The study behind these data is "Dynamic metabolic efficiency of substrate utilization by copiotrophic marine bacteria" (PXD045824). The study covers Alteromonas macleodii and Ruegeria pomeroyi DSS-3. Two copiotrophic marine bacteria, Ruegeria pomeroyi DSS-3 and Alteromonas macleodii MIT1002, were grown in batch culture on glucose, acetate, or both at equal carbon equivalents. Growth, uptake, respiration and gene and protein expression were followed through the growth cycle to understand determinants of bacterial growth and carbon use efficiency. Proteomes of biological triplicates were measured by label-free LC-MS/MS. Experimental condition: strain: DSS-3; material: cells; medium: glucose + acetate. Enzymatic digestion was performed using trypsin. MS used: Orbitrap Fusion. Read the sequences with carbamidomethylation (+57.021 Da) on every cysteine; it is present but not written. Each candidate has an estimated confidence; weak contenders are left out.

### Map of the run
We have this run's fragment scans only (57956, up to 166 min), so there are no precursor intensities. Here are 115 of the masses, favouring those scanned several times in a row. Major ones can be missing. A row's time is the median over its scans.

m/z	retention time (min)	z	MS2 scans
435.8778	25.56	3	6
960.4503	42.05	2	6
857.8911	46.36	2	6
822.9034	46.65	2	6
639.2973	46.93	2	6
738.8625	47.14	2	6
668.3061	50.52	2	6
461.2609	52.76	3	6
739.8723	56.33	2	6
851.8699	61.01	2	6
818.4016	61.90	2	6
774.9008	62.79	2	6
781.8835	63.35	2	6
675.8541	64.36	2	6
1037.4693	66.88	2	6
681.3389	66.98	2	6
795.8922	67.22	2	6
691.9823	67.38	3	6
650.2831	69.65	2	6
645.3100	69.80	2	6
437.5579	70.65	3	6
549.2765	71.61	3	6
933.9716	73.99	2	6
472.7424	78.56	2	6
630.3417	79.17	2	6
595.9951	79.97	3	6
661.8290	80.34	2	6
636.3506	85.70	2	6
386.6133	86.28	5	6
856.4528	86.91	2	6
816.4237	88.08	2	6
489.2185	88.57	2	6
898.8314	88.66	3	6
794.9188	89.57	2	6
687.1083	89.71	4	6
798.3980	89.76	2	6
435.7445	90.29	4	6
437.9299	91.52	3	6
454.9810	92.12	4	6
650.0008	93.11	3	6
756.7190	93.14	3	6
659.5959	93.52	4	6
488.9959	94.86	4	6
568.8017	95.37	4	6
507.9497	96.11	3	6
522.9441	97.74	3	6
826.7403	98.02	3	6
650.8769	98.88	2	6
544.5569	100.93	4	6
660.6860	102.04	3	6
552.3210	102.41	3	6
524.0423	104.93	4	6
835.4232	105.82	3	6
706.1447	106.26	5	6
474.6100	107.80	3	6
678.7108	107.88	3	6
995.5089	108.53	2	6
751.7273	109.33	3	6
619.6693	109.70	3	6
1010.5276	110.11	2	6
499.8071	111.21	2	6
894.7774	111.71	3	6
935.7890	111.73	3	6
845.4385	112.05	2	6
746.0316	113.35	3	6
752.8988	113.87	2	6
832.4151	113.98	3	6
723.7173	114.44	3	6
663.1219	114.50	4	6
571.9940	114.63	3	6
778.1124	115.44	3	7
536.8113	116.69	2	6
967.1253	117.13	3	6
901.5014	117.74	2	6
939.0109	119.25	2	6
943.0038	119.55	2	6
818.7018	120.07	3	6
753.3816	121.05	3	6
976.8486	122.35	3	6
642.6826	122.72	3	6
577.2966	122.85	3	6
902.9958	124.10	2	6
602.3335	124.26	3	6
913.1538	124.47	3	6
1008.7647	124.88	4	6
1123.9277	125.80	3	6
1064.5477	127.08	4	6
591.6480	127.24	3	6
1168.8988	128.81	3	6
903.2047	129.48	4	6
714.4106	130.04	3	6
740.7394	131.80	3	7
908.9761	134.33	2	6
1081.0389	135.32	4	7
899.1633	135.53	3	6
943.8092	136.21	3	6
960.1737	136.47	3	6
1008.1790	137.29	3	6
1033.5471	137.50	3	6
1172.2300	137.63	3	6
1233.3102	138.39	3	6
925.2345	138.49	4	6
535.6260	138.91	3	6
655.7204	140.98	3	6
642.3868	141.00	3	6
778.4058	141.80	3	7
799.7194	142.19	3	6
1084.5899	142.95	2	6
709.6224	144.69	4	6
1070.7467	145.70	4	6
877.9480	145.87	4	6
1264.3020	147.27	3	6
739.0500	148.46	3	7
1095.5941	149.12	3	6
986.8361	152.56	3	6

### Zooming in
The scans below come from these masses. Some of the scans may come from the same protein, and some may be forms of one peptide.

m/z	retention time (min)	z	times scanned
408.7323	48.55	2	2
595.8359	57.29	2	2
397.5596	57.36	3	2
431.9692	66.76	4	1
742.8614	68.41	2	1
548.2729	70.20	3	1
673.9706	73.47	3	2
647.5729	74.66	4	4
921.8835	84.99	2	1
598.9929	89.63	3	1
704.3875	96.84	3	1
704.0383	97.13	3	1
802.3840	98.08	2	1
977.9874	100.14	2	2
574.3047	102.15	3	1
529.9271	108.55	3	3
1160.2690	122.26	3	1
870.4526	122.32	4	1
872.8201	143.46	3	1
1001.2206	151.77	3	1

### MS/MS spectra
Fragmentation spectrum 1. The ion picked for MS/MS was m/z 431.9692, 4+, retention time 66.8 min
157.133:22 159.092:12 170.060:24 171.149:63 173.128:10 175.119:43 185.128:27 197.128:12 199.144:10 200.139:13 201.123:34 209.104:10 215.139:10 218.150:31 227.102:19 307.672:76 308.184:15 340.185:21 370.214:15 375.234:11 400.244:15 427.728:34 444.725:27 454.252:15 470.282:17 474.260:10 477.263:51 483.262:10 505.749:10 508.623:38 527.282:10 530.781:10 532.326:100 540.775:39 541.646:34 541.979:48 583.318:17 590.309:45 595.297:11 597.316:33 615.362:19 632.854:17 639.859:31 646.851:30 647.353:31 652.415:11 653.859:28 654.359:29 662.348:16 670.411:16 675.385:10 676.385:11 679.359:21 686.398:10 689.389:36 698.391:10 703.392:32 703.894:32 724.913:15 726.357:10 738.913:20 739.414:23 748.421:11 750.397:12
Ranked matches: {"AAYLAEAFPEAHAHAR": 0.90}
Assigned peaks: y1 175.12, y8 2+ 444.73, y4 454.25, y6 662.35

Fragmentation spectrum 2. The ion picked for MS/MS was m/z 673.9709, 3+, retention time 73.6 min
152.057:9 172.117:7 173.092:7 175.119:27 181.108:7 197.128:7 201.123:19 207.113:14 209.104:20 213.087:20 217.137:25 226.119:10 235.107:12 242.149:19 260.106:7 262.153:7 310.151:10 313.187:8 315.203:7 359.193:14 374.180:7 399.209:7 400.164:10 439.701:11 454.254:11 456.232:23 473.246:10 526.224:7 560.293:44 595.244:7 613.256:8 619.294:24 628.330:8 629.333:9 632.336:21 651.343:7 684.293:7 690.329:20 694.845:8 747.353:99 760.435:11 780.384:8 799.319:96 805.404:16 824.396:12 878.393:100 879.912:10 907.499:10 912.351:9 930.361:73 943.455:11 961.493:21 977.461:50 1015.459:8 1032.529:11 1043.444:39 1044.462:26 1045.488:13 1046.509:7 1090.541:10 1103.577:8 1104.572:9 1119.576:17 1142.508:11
Ranked matches: {"HATDTSADMLVMGAYGHSR": 0.99}
Assigned peaks: internal-AT 173.09, y1 175.12, a2 181.11, internal-AY-CO 207.11, b2 209.10, internal-AY 235.11, internal-MGA 260.11, y2 262.15, b3 310.15, y7 2+ 374.18, y3 399.21, b8 2+ 400.16, y8 2+ 439.70, y4 456.23, b5 526.22, b6-H2O 595.24, b6 613.26, y5 619.29, b7 684.29, y6 690.33, y7 747.35, b8 799.32, y8 878.39, b9-H2O 912.35, b9 930.36, y9 977.46, b10 1043.44, y10 1090.54, b11 1142.51
Probably mixed in: DIPDFKAGDTIR (2+, m/z 674.35): y6 632.34, y7 760.44, y8 907.50, y10 1119.58

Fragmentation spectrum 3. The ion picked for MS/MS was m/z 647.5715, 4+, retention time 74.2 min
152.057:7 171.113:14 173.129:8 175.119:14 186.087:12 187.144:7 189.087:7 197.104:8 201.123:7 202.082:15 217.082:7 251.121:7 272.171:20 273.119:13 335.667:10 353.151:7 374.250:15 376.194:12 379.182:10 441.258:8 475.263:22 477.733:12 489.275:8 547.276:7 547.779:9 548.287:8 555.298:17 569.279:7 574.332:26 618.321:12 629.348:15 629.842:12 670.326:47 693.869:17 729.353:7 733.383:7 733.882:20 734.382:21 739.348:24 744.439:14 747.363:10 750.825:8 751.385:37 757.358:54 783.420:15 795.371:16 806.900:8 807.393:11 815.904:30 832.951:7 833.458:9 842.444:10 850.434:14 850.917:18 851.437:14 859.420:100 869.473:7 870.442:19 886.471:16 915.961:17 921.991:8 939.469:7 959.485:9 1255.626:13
Ranked matches: unassigned
Some peaks fit a peptide that may have been co-isolated: VAASDRPELTSAGIVVSGGR (3+, m/z 648.02): b2 171.11, y1 175.12, y4 376.19, y5 475.26, y6 574.33, y8 744.44, b13 1255.63

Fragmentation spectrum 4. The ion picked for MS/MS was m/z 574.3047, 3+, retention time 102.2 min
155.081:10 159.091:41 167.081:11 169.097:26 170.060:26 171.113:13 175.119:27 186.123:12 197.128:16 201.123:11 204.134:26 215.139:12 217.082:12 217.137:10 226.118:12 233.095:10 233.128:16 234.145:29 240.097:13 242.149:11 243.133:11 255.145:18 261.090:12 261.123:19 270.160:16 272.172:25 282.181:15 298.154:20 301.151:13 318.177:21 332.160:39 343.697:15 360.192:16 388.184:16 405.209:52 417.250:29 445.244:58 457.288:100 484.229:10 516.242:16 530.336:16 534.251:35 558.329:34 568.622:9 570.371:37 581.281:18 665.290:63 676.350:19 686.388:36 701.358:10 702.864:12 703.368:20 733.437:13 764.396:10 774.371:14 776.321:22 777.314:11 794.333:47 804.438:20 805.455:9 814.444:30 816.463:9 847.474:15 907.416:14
Ranked matches: no reliable match
Some peaks fit a peptide that may have been co-isolated: LPAYLQQLEMESNGK (3+, m/z 574.29): y2 204.13, b3 282.18, y3 318.18, y4 405.21, b4 445.24, y5 534.25, b5 558.33, y6 665.29, b6 686.39, y7 794.33, b7 814.44, y8 907.42

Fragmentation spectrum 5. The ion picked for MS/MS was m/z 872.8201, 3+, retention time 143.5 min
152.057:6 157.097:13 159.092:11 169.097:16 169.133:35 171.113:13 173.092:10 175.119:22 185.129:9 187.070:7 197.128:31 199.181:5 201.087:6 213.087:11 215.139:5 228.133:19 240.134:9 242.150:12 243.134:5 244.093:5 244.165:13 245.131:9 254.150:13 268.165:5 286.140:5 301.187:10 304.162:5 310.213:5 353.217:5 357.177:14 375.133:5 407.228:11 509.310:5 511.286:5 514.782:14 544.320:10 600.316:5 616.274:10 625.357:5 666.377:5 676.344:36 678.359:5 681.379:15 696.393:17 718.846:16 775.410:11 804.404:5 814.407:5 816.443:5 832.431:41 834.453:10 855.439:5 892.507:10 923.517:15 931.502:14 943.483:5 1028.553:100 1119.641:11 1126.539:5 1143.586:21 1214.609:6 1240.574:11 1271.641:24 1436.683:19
Ranked matches: {"GVAPALTELAPVILGADPVGVGALMER": 0.99}
Assigned peaks: b2 157.10, internal-AP 169.10, internal-PV-CO 169.13, internal-VA 171.11, y1 175.12, internal-AL 185.13, internal-AD 187.07, internal-PV 197.13, internal-DP 213.09, internal-LT 215.14, b3 228.13, internal-APA 240.13, internal-LGA 242.15, internal-EL 243.13, internal-GAD 244.09, internal-LM 245.13, internal-PVG 254.15, internal-VAP 268.17, y2 304.16, internal-PVI 310.21, internal-APAL 353.22, internal-LGAD 357.18, b6 509.31, y10 2+ 514.78, internal-PALTEL 625.36, y6 676.34, y7 775.41, y8 832.43, b10 923.52, y9 931.50, y10 1028.55, b12 1119.64, y11 1143.59, y12 1214.61, y13 1271.64

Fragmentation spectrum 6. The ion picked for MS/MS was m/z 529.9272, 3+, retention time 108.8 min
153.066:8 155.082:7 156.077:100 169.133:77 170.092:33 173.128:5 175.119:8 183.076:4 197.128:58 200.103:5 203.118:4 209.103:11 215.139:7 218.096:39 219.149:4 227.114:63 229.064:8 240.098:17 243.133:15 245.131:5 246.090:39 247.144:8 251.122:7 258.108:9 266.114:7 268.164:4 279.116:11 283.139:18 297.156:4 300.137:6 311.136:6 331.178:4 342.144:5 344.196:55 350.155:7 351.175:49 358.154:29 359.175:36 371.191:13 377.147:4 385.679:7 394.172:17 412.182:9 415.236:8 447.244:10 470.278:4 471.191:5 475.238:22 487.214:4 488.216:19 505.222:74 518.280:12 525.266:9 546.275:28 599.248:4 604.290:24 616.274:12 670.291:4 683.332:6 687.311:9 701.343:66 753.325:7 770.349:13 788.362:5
Ranked matches: {"NMLEQATVPVFMAH": 0.99}
Assigned peaks: y1 156.08, internal-VP-CO 169.13, internal-VP 197.13, internal-QA 200.10, y2-H2O 209.10, internal-LE-CO 215.14, a2 218.10, internal-VF-CO 219.15, y2 227.11, b2-NH3 229.06, internal-EQ-H2O 240.10, internal-LE 243.13, internal-ML 245.13, b2 246.09, internal-VF 247.14, internal-FM-CO 251.12, internal-EQ 258.11, internal-FM 279.12, a3 331.18, b3-NH3 342.14, internal-PVF 344.20, internal-FMA 350.16, y6 2+ 351.18, y3 358.15, b3 359.18, internal-LEQ 371.19, b4-NH3 471.19, internal-PVFM 475.24, y4-H2O 487.21, b4 488.22, y4 505.22, internal-PVFMA 546.28, b5-NH3 599.25, y5 604.29, b5 616.27, b6-NH3 670.29, b6 687.31, y6 701.34, b7-H2O 770.35, b7 788.36

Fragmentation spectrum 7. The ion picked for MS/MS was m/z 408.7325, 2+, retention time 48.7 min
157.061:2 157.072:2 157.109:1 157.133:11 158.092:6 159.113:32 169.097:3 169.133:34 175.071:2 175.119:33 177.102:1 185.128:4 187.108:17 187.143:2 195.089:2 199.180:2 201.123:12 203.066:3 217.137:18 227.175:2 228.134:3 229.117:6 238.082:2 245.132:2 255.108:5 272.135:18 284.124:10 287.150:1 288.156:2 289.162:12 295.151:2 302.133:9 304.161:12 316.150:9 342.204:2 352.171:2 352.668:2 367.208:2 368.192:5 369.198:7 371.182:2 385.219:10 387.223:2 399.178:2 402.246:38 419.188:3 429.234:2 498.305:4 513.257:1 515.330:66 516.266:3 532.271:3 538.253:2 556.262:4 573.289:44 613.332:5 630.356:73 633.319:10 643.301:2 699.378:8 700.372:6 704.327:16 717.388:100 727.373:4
Ranked matches: {"VSDILNR": 0.99}
Assigned peaks: y1-H2O 157.11, y1-NH3 158.09, a2 159.11, b2-H2O 169.10, internal-SD-CO 175.07, y1 175.12, b2 187.11, internal-IL-CO 199.18, internal-DI-CO 201.12, internal-SD 203.07, internal-IL 227.18, internal-LN 228.13, internal-DI 229.12, y2-NH3 272.14, b3-H2O 284.12, y2 289.16, b3 302.13, internal-SDI 316.15, internal-DIL 342.20, y3-NH3 385.22, y3 402.25, internal-SDIL 429.23, y4-NH3 498.31, y4 515.33, y5-NH3 613.33, y5 630.36, y6-H2O 699.38, y6 717.39

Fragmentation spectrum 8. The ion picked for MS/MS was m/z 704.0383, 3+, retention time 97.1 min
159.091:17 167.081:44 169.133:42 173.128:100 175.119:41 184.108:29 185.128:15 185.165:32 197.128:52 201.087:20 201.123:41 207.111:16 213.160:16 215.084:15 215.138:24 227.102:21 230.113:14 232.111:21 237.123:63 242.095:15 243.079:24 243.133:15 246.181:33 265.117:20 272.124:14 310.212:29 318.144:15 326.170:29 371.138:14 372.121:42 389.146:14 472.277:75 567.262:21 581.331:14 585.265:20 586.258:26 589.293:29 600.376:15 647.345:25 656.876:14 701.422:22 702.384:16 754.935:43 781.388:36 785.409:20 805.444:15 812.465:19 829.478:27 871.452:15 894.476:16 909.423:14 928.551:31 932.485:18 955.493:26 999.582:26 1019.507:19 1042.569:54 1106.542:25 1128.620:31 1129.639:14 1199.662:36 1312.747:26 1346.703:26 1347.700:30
Ranked matches: {"[Gln->pyro-Glu]-QM[Oxidation]ELTPVLAEAVQTKPEVK": 0.90, "[Gln->pyro-Glu]-QMELTP[Oxidation]VLAEAVQTKPEVK": 0.10}
Assigned peaks for the first candidate: y2 246.18, internal-AEA 272.12, internal-PVL 310.21, internal-PEV 326.17, y4 472.28, internal-PVLAEA 581.33, y5 600.38, y12 2+ 656.88, y6 701.42, y14 2+ 754.94, y7 829.48, y8 928.55, y9 999.58, y10 1128.62, y11 1199.66, y12 1312.75

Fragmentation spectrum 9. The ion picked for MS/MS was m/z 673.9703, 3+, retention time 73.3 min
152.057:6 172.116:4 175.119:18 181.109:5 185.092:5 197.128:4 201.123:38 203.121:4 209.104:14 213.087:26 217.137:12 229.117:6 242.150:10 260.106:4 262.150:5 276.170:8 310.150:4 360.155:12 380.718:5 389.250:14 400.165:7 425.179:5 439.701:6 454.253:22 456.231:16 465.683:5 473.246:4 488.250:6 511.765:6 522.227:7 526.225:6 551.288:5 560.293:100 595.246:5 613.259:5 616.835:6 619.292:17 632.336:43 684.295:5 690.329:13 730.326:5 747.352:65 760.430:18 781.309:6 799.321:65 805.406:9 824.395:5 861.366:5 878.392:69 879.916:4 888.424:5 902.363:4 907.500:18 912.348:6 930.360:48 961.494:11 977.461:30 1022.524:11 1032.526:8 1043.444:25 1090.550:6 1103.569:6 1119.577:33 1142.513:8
Same precursor as scan 2 and at about the same time. The peaks in common include that scan's y4, y5, y6, y7, y8, y8 2+, y9 and y10.
Ranked matches: {"HATDTSADMLVMGAYGHSR": 0.99}
Assigned peaks: y1 175.12, a2 181.11, b2 209.10, internal-MGA 260.11, y2 262.15, b3 310.15, b8 2+ 400.17, b4 425.18, y8 2+ 439.70, y4 456.23, b9 2+ 465.68, b10 2+ 522.23, b5 526.23, b6-H2O 595.25, b6 613.26, y5 619.29, b7 684.30, y6 690.33, y7-NH3 730.33, y7 747.35, b8-H2O 781.31, b8 799.32, y8-NH3 861.37, y8 878.39, a9 902.36, b9-H2O 912.35, b9 930.36, y9 977.46, b10 1043.44, y10 1090.55, b11 1142.51
Probably mixed in: DIPDFKAGDTIR (2+, m/z 674.35): b2 229.12, y3 389.25, y6 632.34, y7 760.43, y8 907.50, y9 1022.52, y10 1119.58

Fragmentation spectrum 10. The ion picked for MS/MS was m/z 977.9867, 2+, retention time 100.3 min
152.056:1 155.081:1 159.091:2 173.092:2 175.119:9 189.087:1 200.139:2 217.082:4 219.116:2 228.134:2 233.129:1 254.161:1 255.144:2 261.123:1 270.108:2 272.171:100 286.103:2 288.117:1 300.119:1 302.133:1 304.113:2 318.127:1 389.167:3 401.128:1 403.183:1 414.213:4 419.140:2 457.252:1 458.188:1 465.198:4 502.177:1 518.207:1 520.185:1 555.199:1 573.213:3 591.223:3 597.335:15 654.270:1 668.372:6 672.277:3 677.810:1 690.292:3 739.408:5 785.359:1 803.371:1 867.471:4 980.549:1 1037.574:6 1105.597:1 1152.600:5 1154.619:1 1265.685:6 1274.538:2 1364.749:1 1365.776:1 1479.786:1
Ranked matches: {"ATDTSDVLDGLQAAPLDPR": 0.99}
Assigned peaks: b2-H2O 155.08, b2 173.09, y1 175.12, internal-TS 189.09, internal-TD 217.08, y2-H2O 254.16, y2-NH3 255.14, b3-H2O 270.11, y2 272.17, internal-DTS-H2O 286.10, b3 288.12, internal-TDT-H2O 300.12, internal-SDV 302.13, internal-DTS 304.11, internal-TDT 318.13, b4 389.17, internal-TSDV 403.18, internal-DTSD 419.14, b5-H2O 458.19, b6-H2O 573.21, b6 591.22, y5 597.34, y6 668.37, b7-H2O 672.28, b7 690.29, y7 739.41, b8-H2O 785.36, b8 803.37, y8 867.47, y9 980.55, y10 1037.57, y11 1152.60, y12 1265.69, y13 1364.75, y14 1479.79

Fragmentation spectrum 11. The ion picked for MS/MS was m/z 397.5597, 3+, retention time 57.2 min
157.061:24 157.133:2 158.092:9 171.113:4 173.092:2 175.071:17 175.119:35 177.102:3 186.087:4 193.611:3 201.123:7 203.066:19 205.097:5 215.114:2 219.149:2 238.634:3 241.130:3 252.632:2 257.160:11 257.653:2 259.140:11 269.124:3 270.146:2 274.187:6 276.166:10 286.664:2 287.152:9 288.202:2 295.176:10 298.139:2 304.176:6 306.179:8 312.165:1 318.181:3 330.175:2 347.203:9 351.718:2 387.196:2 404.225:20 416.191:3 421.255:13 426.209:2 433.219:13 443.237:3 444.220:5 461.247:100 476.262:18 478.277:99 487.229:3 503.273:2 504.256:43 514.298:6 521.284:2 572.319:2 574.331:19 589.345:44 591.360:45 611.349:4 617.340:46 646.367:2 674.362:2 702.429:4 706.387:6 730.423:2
Ranked matches: {"FREAILGGATR": 0.99}
Assigned peaks: y1-NH3 158.09, internal-LG 171.11, internal-AT 173.09, y1 175.12, internal-GGA 186.09, y4-H2O 2+ 193.61, b4 2+ 252.63, y2-NH3 259.14, y2 276.17, b2-NH3 287.15, b2 304.18, y3-NH3 330.18, y3 347.20, y4-NH3 387.20, y4 404.23, b3-NH3 416.19, b3 433.22, y5-H2O 443.24, y5-NH3 444.22, y5 461.25, a4 476.26, b4-NH3 487.23, b4 504.26, y6 574.33, a5 589.35, b5 617.34, a6 702.43, b6 730.42

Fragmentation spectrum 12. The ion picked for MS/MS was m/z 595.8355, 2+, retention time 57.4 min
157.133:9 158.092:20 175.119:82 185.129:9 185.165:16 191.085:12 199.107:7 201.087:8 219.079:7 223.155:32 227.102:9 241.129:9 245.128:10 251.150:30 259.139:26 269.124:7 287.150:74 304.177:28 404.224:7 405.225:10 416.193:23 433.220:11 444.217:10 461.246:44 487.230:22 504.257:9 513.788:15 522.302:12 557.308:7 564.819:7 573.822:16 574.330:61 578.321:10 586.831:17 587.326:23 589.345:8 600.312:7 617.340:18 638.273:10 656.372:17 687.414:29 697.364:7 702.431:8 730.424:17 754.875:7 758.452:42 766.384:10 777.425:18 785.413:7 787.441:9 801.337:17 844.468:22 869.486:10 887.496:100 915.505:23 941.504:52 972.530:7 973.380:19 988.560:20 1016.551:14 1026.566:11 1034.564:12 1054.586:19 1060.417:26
The same neutral mass as scan 11, in a different charge state and at about the same time. Recurring here: scan 11's b3, b4, b5, b6, y1, y4, y5 and y6.
Ranked matches: {"FREAILGGATR": 0.99}
Assigned peaks: internal-AI-CO 157.13, y1-NH3 158.09, y1 175.12, internal-AI 185.13, internal-EA 201.09, y2-NH3 259.14, b2-NH3 287.15, b2 304.18, y4 404.22, a3 405.23, b3-NH3 416.19, b3 433.22, y5-NH3 444.22, y5 461.25, b4-NH3 487.23, b4 504.26, y10-NH3 2+ 513.79, y10 2+ 522.30, y6-NH3 557.31, y6 574.33, p-H2O 2+ 586.83, p-NH3 2+ 587.33, a5 589.35, b5-NH3 600.31, b5 617.34, y7 687.41, a6 702.43, b6 730.42, y8 758.45, b7 787.44, b8 844.47, y9-H2O 869.49, y9 887.50, b9 915.51, a10 988.56, b10 1016.55, y10-NH3 1026.57

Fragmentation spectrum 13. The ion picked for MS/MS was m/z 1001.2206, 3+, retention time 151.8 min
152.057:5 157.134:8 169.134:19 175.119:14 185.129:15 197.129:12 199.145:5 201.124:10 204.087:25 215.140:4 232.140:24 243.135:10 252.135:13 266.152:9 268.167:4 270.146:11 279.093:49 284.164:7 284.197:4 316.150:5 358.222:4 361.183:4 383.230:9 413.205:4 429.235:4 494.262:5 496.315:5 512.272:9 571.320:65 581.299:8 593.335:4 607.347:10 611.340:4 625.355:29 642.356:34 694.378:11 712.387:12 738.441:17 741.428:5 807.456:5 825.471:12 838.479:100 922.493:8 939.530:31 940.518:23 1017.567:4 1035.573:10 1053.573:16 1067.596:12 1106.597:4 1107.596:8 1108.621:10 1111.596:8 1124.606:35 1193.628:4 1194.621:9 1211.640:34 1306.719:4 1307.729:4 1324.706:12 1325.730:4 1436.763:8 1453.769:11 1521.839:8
Ranked matches: {"VDTPVSLLDLPATLIELSGQTPVAPLEGR": 0.98}
Assigned peaks: internal-PV-CO 169.13, y1 175.12, internal-PV 197.13, internal-SL 201.12, internal-TL 215.14, y2 232.14, internal-IE 243.14, internal-PAT-H2O 252.14, internal-PVA 268.17, internal-PAT 270.15, b3 316.15, y3 361.18, internal-LPAT 383.23, b4 413.21, internal-SLLD 429.24, b5-H2O 494.26, internal-PATLI 496.32, b5 512.27, y5 571.32, b6-H2O 581.30, internal-PVAPLE 607.35, internal-PVSLLD 625.36, y6 642.36, b7-H2O 694.38, b7 712.39, y7 741.43, b8-H2O 807.46, b8 825.47, y8 838.48, b9-H2O 922.49, y9 939.53, b10-H2O 1035.57, y11-H2O 1106.60, y11 1124.61, y12-H2O 1193.63, y12-NH3 1194.62, y12 1211.64, y13-H2O 1306.72, y13-H2O iso1 1307.73, y14 1453.77

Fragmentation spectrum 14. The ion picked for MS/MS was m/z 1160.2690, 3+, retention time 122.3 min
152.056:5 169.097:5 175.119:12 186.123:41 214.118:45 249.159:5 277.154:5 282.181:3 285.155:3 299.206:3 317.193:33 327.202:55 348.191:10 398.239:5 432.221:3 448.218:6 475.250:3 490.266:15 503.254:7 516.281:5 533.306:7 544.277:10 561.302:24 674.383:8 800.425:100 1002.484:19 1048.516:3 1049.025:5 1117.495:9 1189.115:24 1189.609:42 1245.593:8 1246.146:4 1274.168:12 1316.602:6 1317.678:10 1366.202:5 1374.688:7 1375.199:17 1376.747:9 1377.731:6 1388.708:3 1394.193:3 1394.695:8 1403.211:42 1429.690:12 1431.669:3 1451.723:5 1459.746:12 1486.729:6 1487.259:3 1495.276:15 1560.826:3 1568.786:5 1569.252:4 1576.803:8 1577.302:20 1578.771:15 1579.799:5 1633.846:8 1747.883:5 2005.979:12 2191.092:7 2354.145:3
Ranked matches: {"NVLYAIGNSGLPALRPVAQDLAQDSDPTVADAAR": 0.99}
Assigned peaks: internal-PA 169.10, y1 175.12, a2 186.12, b2 214.12, internal-LY-CO 249.16, internal-LY 277.15, internal-LPA 282.18, internal-IGN 285.16, a3 299.21, y3 317.19, b3 327.20, internal-LYA 348.19, y4 432.22, b4 490.27, y5 503.25, a5 533.31, b5-NH3 544.28, b5 561.30, b6 674.38, y8 800.43, y10 1002.48, y20 2+ 1048.52, y20 2+ iso1 1049.03, y11 1117.50, y23 2+ 1189.12, y23 2+ iso1 1189.61, y25 2+ 1274.17, y13 1316.60, y26 2+ 1317.68, y27-NH3 2+ 1366.20, y27 2+ 1374.69, y27 2+ iso1 1375.20, b27 2+ 1388.71, y28-H2O 2+ 1394.19, y28-NH3 2+ 1394.70, y28 2+ 1403.21, y14 1429.69, y29 2+ 1459.75, y30 2+ 1495.28, y31 2+ 1576.80, y31 2+ iso1 1577.30, y21-H2O 2191.09

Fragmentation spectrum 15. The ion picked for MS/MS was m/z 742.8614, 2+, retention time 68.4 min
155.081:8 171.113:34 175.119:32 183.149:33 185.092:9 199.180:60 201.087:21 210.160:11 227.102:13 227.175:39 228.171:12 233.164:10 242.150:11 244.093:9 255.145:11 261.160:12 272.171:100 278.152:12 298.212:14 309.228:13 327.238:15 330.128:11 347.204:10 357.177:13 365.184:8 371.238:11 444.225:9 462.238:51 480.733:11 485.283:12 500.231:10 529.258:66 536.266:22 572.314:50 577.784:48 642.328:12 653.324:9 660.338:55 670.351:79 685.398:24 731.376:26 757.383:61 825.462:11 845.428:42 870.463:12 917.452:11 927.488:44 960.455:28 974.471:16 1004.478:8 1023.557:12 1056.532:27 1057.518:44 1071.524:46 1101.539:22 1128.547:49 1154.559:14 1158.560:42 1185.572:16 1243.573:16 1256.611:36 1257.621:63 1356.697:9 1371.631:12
Ranked matches: {"IGADGPECLSNVPR": 0.99}
Assigned peaks: b2 171.11, y1 175.12, b3 242.15, internal-GAD 244.09, y2-NH3 255.15, y2 272.17, b4 357.18, y3 371.24, y4 485.28, y9 2+ 536.27, y5 572.31, y6 685.40, y7 845.43, y8 974.47, y9 1071.52, y10 1128.55, y11 1243.57, y13 1371.63
Probably mixed in: KVVGPSWAPTPSMK (2+, m/z 742.90): b2 228.17, y2 278.15, b3 327.24, y3 365.18, y4 462.24, y6 660.34, y7 731.38, b8 825.46, y8 917.45, b10 1023.56, y10 1101.54, y11 1158.56, y12 1257.62, y13 1356.70

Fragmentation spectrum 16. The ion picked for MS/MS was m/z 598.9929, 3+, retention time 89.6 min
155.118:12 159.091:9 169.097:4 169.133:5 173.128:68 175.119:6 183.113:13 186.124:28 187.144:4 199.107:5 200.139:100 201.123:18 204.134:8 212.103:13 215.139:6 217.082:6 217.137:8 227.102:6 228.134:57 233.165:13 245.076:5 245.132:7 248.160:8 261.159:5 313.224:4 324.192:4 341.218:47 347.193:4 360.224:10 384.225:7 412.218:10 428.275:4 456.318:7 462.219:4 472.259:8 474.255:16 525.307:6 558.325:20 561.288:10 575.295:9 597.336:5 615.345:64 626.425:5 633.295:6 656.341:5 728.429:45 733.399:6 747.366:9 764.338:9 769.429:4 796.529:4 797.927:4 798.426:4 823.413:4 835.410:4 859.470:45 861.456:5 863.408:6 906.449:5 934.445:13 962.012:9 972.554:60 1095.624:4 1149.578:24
Ranked matches: {"TVFLGKPTQTFLDAEK": 0.90}
Assigned peaks: a2 173.13, b2-H2O 183.11, b2 201.12, y3 347.19, internal-GKPT 384.23, y4 462.22, y14 2+ 797.93, y14 2+ iso1 798.43, y7 823.41, y8-NH3 934.45, b9 972.55, y10 1149.58
Probably mixed in: YSRPEMVAIWSPETK (3+, m/z 598.63): y2 248.16, y4 474.26, y5 561.29, b5 633.30, y6 747.37, b6 764.34, b7 863.41

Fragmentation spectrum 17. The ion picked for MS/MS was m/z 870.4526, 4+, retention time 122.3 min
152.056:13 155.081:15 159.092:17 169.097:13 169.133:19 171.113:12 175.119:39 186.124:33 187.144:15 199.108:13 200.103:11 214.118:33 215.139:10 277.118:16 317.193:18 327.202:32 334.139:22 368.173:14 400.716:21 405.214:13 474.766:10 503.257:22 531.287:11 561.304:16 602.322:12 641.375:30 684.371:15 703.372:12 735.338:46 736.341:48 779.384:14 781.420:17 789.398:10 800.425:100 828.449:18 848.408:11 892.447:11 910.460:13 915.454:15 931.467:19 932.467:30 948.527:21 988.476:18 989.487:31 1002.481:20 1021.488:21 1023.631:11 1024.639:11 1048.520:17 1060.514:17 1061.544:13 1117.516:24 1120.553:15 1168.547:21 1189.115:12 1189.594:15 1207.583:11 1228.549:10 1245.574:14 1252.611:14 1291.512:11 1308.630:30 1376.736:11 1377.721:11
Same neutral mass as scan 14, at another charge and at about the same time. Recurring here: that scan's y1, y3, y5, y8, y10, y11, y20 2+ and y23 2+.
Ranked matches: {"NVLYAIGNSGLPALRPVAQDLAQDSDPTVADAAR": 0.99}
Assigned peaks: internal-PA 169.10, internal-IG 171.11, y1 175.12, a2 186.12, internal-PT 199.11, internal-AQ 200.10, b2 214.12, y3 317.19, b3 327.20, y8 2+ 400.72, internal-YAIG 405.21, y5 503.26, b5 561.30, y6 602.32, y7 703.37, y8 800.43, y9 915.45, y10 1002.48, y20 2+ 1048.52, y11 1117.52, y23 2+ 1189.12, y12-NH3 1228.55, y12 1245.57

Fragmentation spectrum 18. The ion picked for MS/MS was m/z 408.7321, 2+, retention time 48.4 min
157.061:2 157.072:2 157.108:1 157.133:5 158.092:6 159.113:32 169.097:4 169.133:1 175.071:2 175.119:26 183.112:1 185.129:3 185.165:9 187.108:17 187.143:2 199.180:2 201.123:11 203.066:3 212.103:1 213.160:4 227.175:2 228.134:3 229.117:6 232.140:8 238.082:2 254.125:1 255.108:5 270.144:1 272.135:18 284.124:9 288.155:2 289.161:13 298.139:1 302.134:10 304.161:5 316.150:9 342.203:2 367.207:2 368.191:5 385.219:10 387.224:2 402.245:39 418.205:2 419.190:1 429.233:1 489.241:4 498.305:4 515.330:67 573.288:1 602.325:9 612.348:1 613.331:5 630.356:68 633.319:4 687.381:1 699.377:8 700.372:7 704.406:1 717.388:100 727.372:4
The same precursor as scan 7 and at about the same time. The peaks in common include that scan's b2, b3, y1, y2, y3, y4, y5 and y6.
Ranked matches: {"VSDILNR": 0.99}
Assigned peaks: y1-H2O 157.11, y1-NH3 158.09, a2 159.11, b2-H2O 169.10, internal-SD-CO 175.07, y1 175.12, b2 187.11, internal-IL-CO 199.18, internal-DI-CO 201.12, internal-SD 203.07, internal-IL 227.18, internal-LN 228.13, internal-DI 229.12, y2-NH3 272.14, b3-H2O 284.12, y2 289.16, internal-SDI-H2O 298.14, b3 302.13, internal-SDI 316.15, internal-DIL 342.20, y3-NH3 385.22, y3 402.25, internal-SDIL 429.23, y4-NH3 498.31, y4 515.33, y5-H2O 612.35, y5-NH3 613.33, y5 630.36, y6-H2O 699.38, y6 717.39

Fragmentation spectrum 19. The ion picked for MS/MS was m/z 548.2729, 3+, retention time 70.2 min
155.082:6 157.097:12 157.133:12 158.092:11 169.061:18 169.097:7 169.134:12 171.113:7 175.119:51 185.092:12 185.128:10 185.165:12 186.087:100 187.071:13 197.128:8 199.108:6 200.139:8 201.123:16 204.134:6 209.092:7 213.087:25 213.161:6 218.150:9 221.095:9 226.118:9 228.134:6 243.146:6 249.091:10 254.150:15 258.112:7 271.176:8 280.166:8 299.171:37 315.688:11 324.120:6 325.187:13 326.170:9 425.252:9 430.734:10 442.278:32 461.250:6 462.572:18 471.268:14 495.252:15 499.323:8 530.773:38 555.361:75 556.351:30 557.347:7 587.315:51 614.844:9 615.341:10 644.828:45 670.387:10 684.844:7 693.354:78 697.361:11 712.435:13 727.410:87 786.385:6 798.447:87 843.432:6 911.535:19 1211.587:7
Ranked matches: {"AGEPDLAETEARLDR": 0.99}
Assigned peaks: y1-NH3 158.09, y1 175.12, b3 258.11, y4 2+ 280.17, y5 2+ 315.69, internal-PDL 326.17, y7 2+ 430.73, y12 3+ 462.57, y8 2+ 495.25, y9 2+ 530.77, y10 2+ 587.32, y11 2+ 644.83, y12-NH3 2+ 684.84, y12 2+ 693.35, y14 2+ 786.39, y7-NH3 843.43
Probably mixed in: ANLAGDLPVAR (2+, m/z 548.81): b2 186.09, b3 299.17, y4 442.28, y5 555.36, y6 670.39, y7 727.41, y8 798.45, y9 911.54

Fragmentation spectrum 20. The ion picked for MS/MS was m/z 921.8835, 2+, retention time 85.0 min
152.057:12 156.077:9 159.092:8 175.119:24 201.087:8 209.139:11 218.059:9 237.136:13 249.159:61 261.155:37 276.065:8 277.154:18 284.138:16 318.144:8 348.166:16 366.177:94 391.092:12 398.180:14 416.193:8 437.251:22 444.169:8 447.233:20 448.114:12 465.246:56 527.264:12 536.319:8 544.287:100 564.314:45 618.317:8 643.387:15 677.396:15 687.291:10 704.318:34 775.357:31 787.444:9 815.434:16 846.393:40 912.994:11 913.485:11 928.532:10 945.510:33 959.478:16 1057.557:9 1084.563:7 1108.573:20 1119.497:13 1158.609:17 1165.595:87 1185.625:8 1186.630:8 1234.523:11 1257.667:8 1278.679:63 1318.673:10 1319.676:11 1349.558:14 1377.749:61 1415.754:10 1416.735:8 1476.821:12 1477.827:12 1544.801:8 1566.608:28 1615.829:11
Ranked matches: {"IYGCDDCLAACPWNK": 0.99}
Assigned peaks: imm(W) 159.09, a2 249.16, y2 261.16, b2 277.15, internal-CDD 391.09, internal-PWN 398.18, internal-CLAA 416.19, internal-CPW 444.17, y3 447.23, internal-GCDD 448.11, y4-NH3 527.26, y4 544.29, y5-NH3 687.29, y5 704.32, y6 775.36, y7 846.39, y8 959.48, y9 1119.50, y10 1234.52, y11 1349.56, y13 1566.61
Probably mixed in: LDHVVLGYGTGGTVAGLGR (2+, m/z 921.50): y1 175.12, b3 366.18, b4 465.25, b5 564.31, b6 677.40, y9 787.44, y11 945.51, y12 1108.57, y13 1165.60, y14 1278.68, y15 1377.75, y16 1476.82

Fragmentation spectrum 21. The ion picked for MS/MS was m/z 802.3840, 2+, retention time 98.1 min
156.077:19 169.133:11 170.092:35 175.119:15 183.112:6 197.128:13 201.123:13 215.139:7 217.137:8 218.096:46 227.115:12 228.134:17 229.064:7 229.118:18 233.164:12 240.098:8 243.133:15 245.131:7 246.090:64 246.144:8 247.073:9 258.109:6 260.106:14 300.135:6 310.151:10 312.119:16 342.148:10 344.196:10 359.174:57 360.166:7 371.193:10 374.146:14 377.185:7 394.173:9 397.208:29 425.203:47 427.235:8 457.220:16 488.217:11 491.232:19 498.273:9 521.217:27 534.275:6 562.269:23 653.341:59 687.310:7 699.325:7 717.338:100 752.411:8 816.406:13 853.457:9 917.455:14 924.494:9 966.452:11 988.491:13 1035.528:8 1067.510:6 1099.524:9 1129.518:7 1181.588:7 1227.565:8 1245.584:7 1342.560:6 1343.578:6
Against scan 6, this peptide measures about 15.99 Da heavier. Shared peaks include that scan's b2, b3, b4, b6, y1 and y2. Shifted by that mass: scan 6's y3 to 374.15, y4 to 521.22, y6 to 717.34.
Ranked matches: {"NMLEQATVPVFM[Oxidation]AH": 0.99}
Assigned peaks: y1 156.08, internal-VP-CO 169.13, internal-TV-H2O 183.11, internal-VP 197.13, internal-TV 201.12, internal-LE-CO 215.14, internal-ML-CO 217.14, a2 218.10, y2 227.12, b2-NH3 229.06, internal-EQ-H2O 240.10, internal-LE 243.13, internal-ML 245.13, b2 246.09, internal-EQ 258.11, y3-CH4SO 310.15, b3-NH3 342.15, internal-PVF 344.20, b3 359.17, internal-LEQ 371.19, y3 374.15, y4-CH4SO 457.22, b4 488.22, internal-PVFM[Oxidation] 491.23, y4 521.22, internal-PVFM[Oxidation]A 562.27, y6-CH4SO 653.34, b6 687.31, y6 717.34, y7-CH4SO 752.41, y7 816.41, y8-CH4SO 853.46, y8 917.46, y9-CH4SO 924.49, y9 988.49, y10-NH3 1099.52, y11-CH4SO 1181.59, y11 1245.58

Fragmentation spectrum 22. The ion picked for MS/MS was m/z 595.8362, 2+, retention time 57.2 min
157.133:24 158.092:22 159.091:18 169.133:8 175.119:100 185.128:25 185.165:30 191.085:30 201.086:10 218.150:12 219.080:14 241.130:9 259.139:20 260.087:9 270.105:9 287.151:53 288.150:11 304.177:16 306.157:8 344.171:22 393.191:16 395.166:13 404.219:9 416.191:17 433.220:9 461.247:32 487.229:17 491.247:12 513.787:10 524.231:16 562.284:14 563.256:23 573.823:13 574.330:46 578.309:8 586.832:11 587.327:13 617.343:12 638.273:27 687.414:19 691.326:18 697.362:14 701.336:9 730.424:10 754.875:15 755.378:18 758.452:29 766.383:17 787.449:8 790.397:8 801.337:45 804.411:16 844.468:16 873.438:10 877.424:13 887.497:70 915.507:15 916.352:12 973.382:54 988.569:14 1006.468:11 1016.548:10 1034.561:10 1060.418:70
The same neutral mass as scan 11, at another charge and at about the same time. Shared peaks include that scan's b2, b3, b5, b6, y1, y5 and y6.
Ranked matches: {"FREAILGGATR": 0.99}
Assigned peaks: internal-AI-CO 157.13, y1-NH3 158.09, y1 175.12, internal-AI 185.13, internal-EA 201.09, y2-NH3 259.14, b2-NH3 287.15, b2 304.18, b3-NH3 416.19, b3 433.22, y5 461.25, b4-NH3 487.23, y10-NH3 2+ 513.79, y6 574.33, p-H2O 2+ 586.83, p-NH3 2+ 587.33, b5 617.34, y7 687.41, b6 730.42, y8 758.45, b7 787.45, b8 844.47, y9 887.50, b9 915.51, b10 1016.55

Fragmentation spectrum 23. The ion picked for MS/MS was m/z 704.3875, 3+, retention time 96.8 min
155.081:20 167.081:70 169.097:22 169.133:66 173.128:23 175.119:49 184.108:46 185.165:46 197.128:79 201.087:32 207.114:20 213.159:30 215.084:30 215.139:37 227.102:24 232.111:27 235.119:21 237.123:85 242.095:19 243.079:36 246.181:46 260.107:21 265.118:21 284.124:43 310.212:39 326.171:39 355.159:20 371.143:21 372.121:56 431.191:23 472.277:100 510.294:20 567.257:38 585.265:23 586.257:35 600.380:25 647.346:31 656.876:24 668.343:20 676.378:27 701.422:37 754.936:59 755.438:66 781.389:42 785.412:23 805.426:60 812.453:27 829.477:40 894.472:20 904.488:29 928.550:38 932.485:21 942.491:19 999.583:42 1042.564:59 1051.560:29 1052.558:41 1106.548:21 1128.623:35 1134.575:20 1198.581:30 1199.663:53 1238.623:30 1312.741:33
Against scan 8, the neutral mass is about 1.05 Da heavier. Recurring here: scan 8's y7, y8, y9, y10, y11, y12, y12 2+ and y14 2+.
Ranked matches: {"QMELTPVLAEAVQTKPEVK": 0.99}
Assigned peaks: a2 232.11, b2-H2O 242.10, b2-NH3 243.08, y2 246.18, b2 260.11, internal-PVL 310.21, internal-PEV 326.17, b3-H2O 371.14, b3-NH3 372.12, y4 472.28, internal-PVLAE 510.29, b5-H2O 585.27, b5-NH3 586.26, y12 2+ 656.88, y6 701.42, y14 2+ 754.94, y14 2+ iso1 755.44, b7-H2O 781.39, y7-NH3 812.45, y7 829.48, b8-H2O 894.47, y8 928.55, y9 999.58, y10 1128.62, y11 1199.66, y12 1312.74

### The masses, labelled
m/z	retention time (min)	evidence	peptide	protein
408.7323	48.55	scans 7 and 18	VSDILNR	Universal stress protein family protein (Q5LMN6)
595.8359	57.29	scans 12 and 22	FREAILGGATR	Universal stress protein family protein (Q5LMN6)
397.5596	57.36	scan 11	FREAILGGATR	Universal stress protein family protein (Q5LMN6)
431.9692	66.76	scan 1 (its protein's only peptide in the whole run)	AAYLAEAFPEAHAHAR	5'-deoxynucleotidase (Q5LRU6) (rests on one peptide)
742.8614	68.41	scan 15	IGADGPECLSNVPR	doeA
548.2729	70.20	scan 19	AGEPDLAETEARLDR	betC-2
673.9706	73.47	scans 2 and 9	HATDTSADMLVMGAYGHSR	Universal stress protein family protein (Q5LMN6)
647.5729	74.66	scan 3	unknown	-
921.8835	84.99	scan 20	IYGCDDCLAACPWNK	queG
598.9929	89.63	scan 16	TVFLGKPTQTFLDAEK	doeA
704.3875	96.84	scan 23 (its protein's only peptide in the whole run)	QMELTPVLAEAVQTKPEVK	Membrane fusion protein (MFP) family protein (Q5LRX7) (rests on one peptide)
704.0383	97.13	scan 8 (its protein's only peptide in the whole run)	[Gln->pyro-Glu]-QM[Oxidation]ELTPVLAEAVQTKPEVK (site uncertain)	Membrane fusion protein (MFP) family protein (Q5LRX7) (rests on one peptide)
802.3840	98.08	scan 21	NMLEQATVPVFM[Oxidation]AH	Universal stress protein family protein (Q5LMN6)
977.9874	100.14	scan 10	ATDTSDVLDGLQAAPLDPR	dnaA
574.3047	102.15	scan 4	unknown	-
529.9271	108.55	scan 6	NMLEQATVPVFMAH	Universal stress protein family protein (Q5LMN6)
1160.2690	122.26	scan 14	NVLYAIGNSGLPALRPVAQDLAQDSDPTVADAAR	queG
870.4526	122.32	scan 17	NVLYAIGNSGLPALRPVAQDLAQDSDPTVADAAR	queG
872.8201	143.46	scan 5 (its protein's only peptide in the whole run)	GVAPALTELAPVILGADPVGVGALMER	Mandelate racemase/muconate lactonizing enzyme (Q5LT19) (rests on one peptide)
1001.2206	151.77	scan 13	VDTPVSLLDLPATLIELSGQTPVAPLEGR	betC-2

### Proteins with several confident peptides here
- Scans 2, 6, 7, 9, 11, 12, 18, 21 and 22: 4 peptides of Universal stress protein family protein (SPO3527, Q5LMN6). These scans cover residues 229-279 of its 279 residues.
- Scans 13 and 19: 2 peptides of Choline sulfatase (betC-2, Q5LRB5). These scans cover residues 341-369 and 432-446 of its 498 residues.
- Scans 14, 17 and 20: 2 peptides of Epoxyqueuosine reductase (queG, Q5LM00). These scans cover residues 237-251 and 303-336 of its 346 residues.
- Scans 15 and 16: 2 peptides of Ectoine hydrolase (doeA, Q5LUB4). These scans cover residues 266-281 and 376-389 of its 395 residues.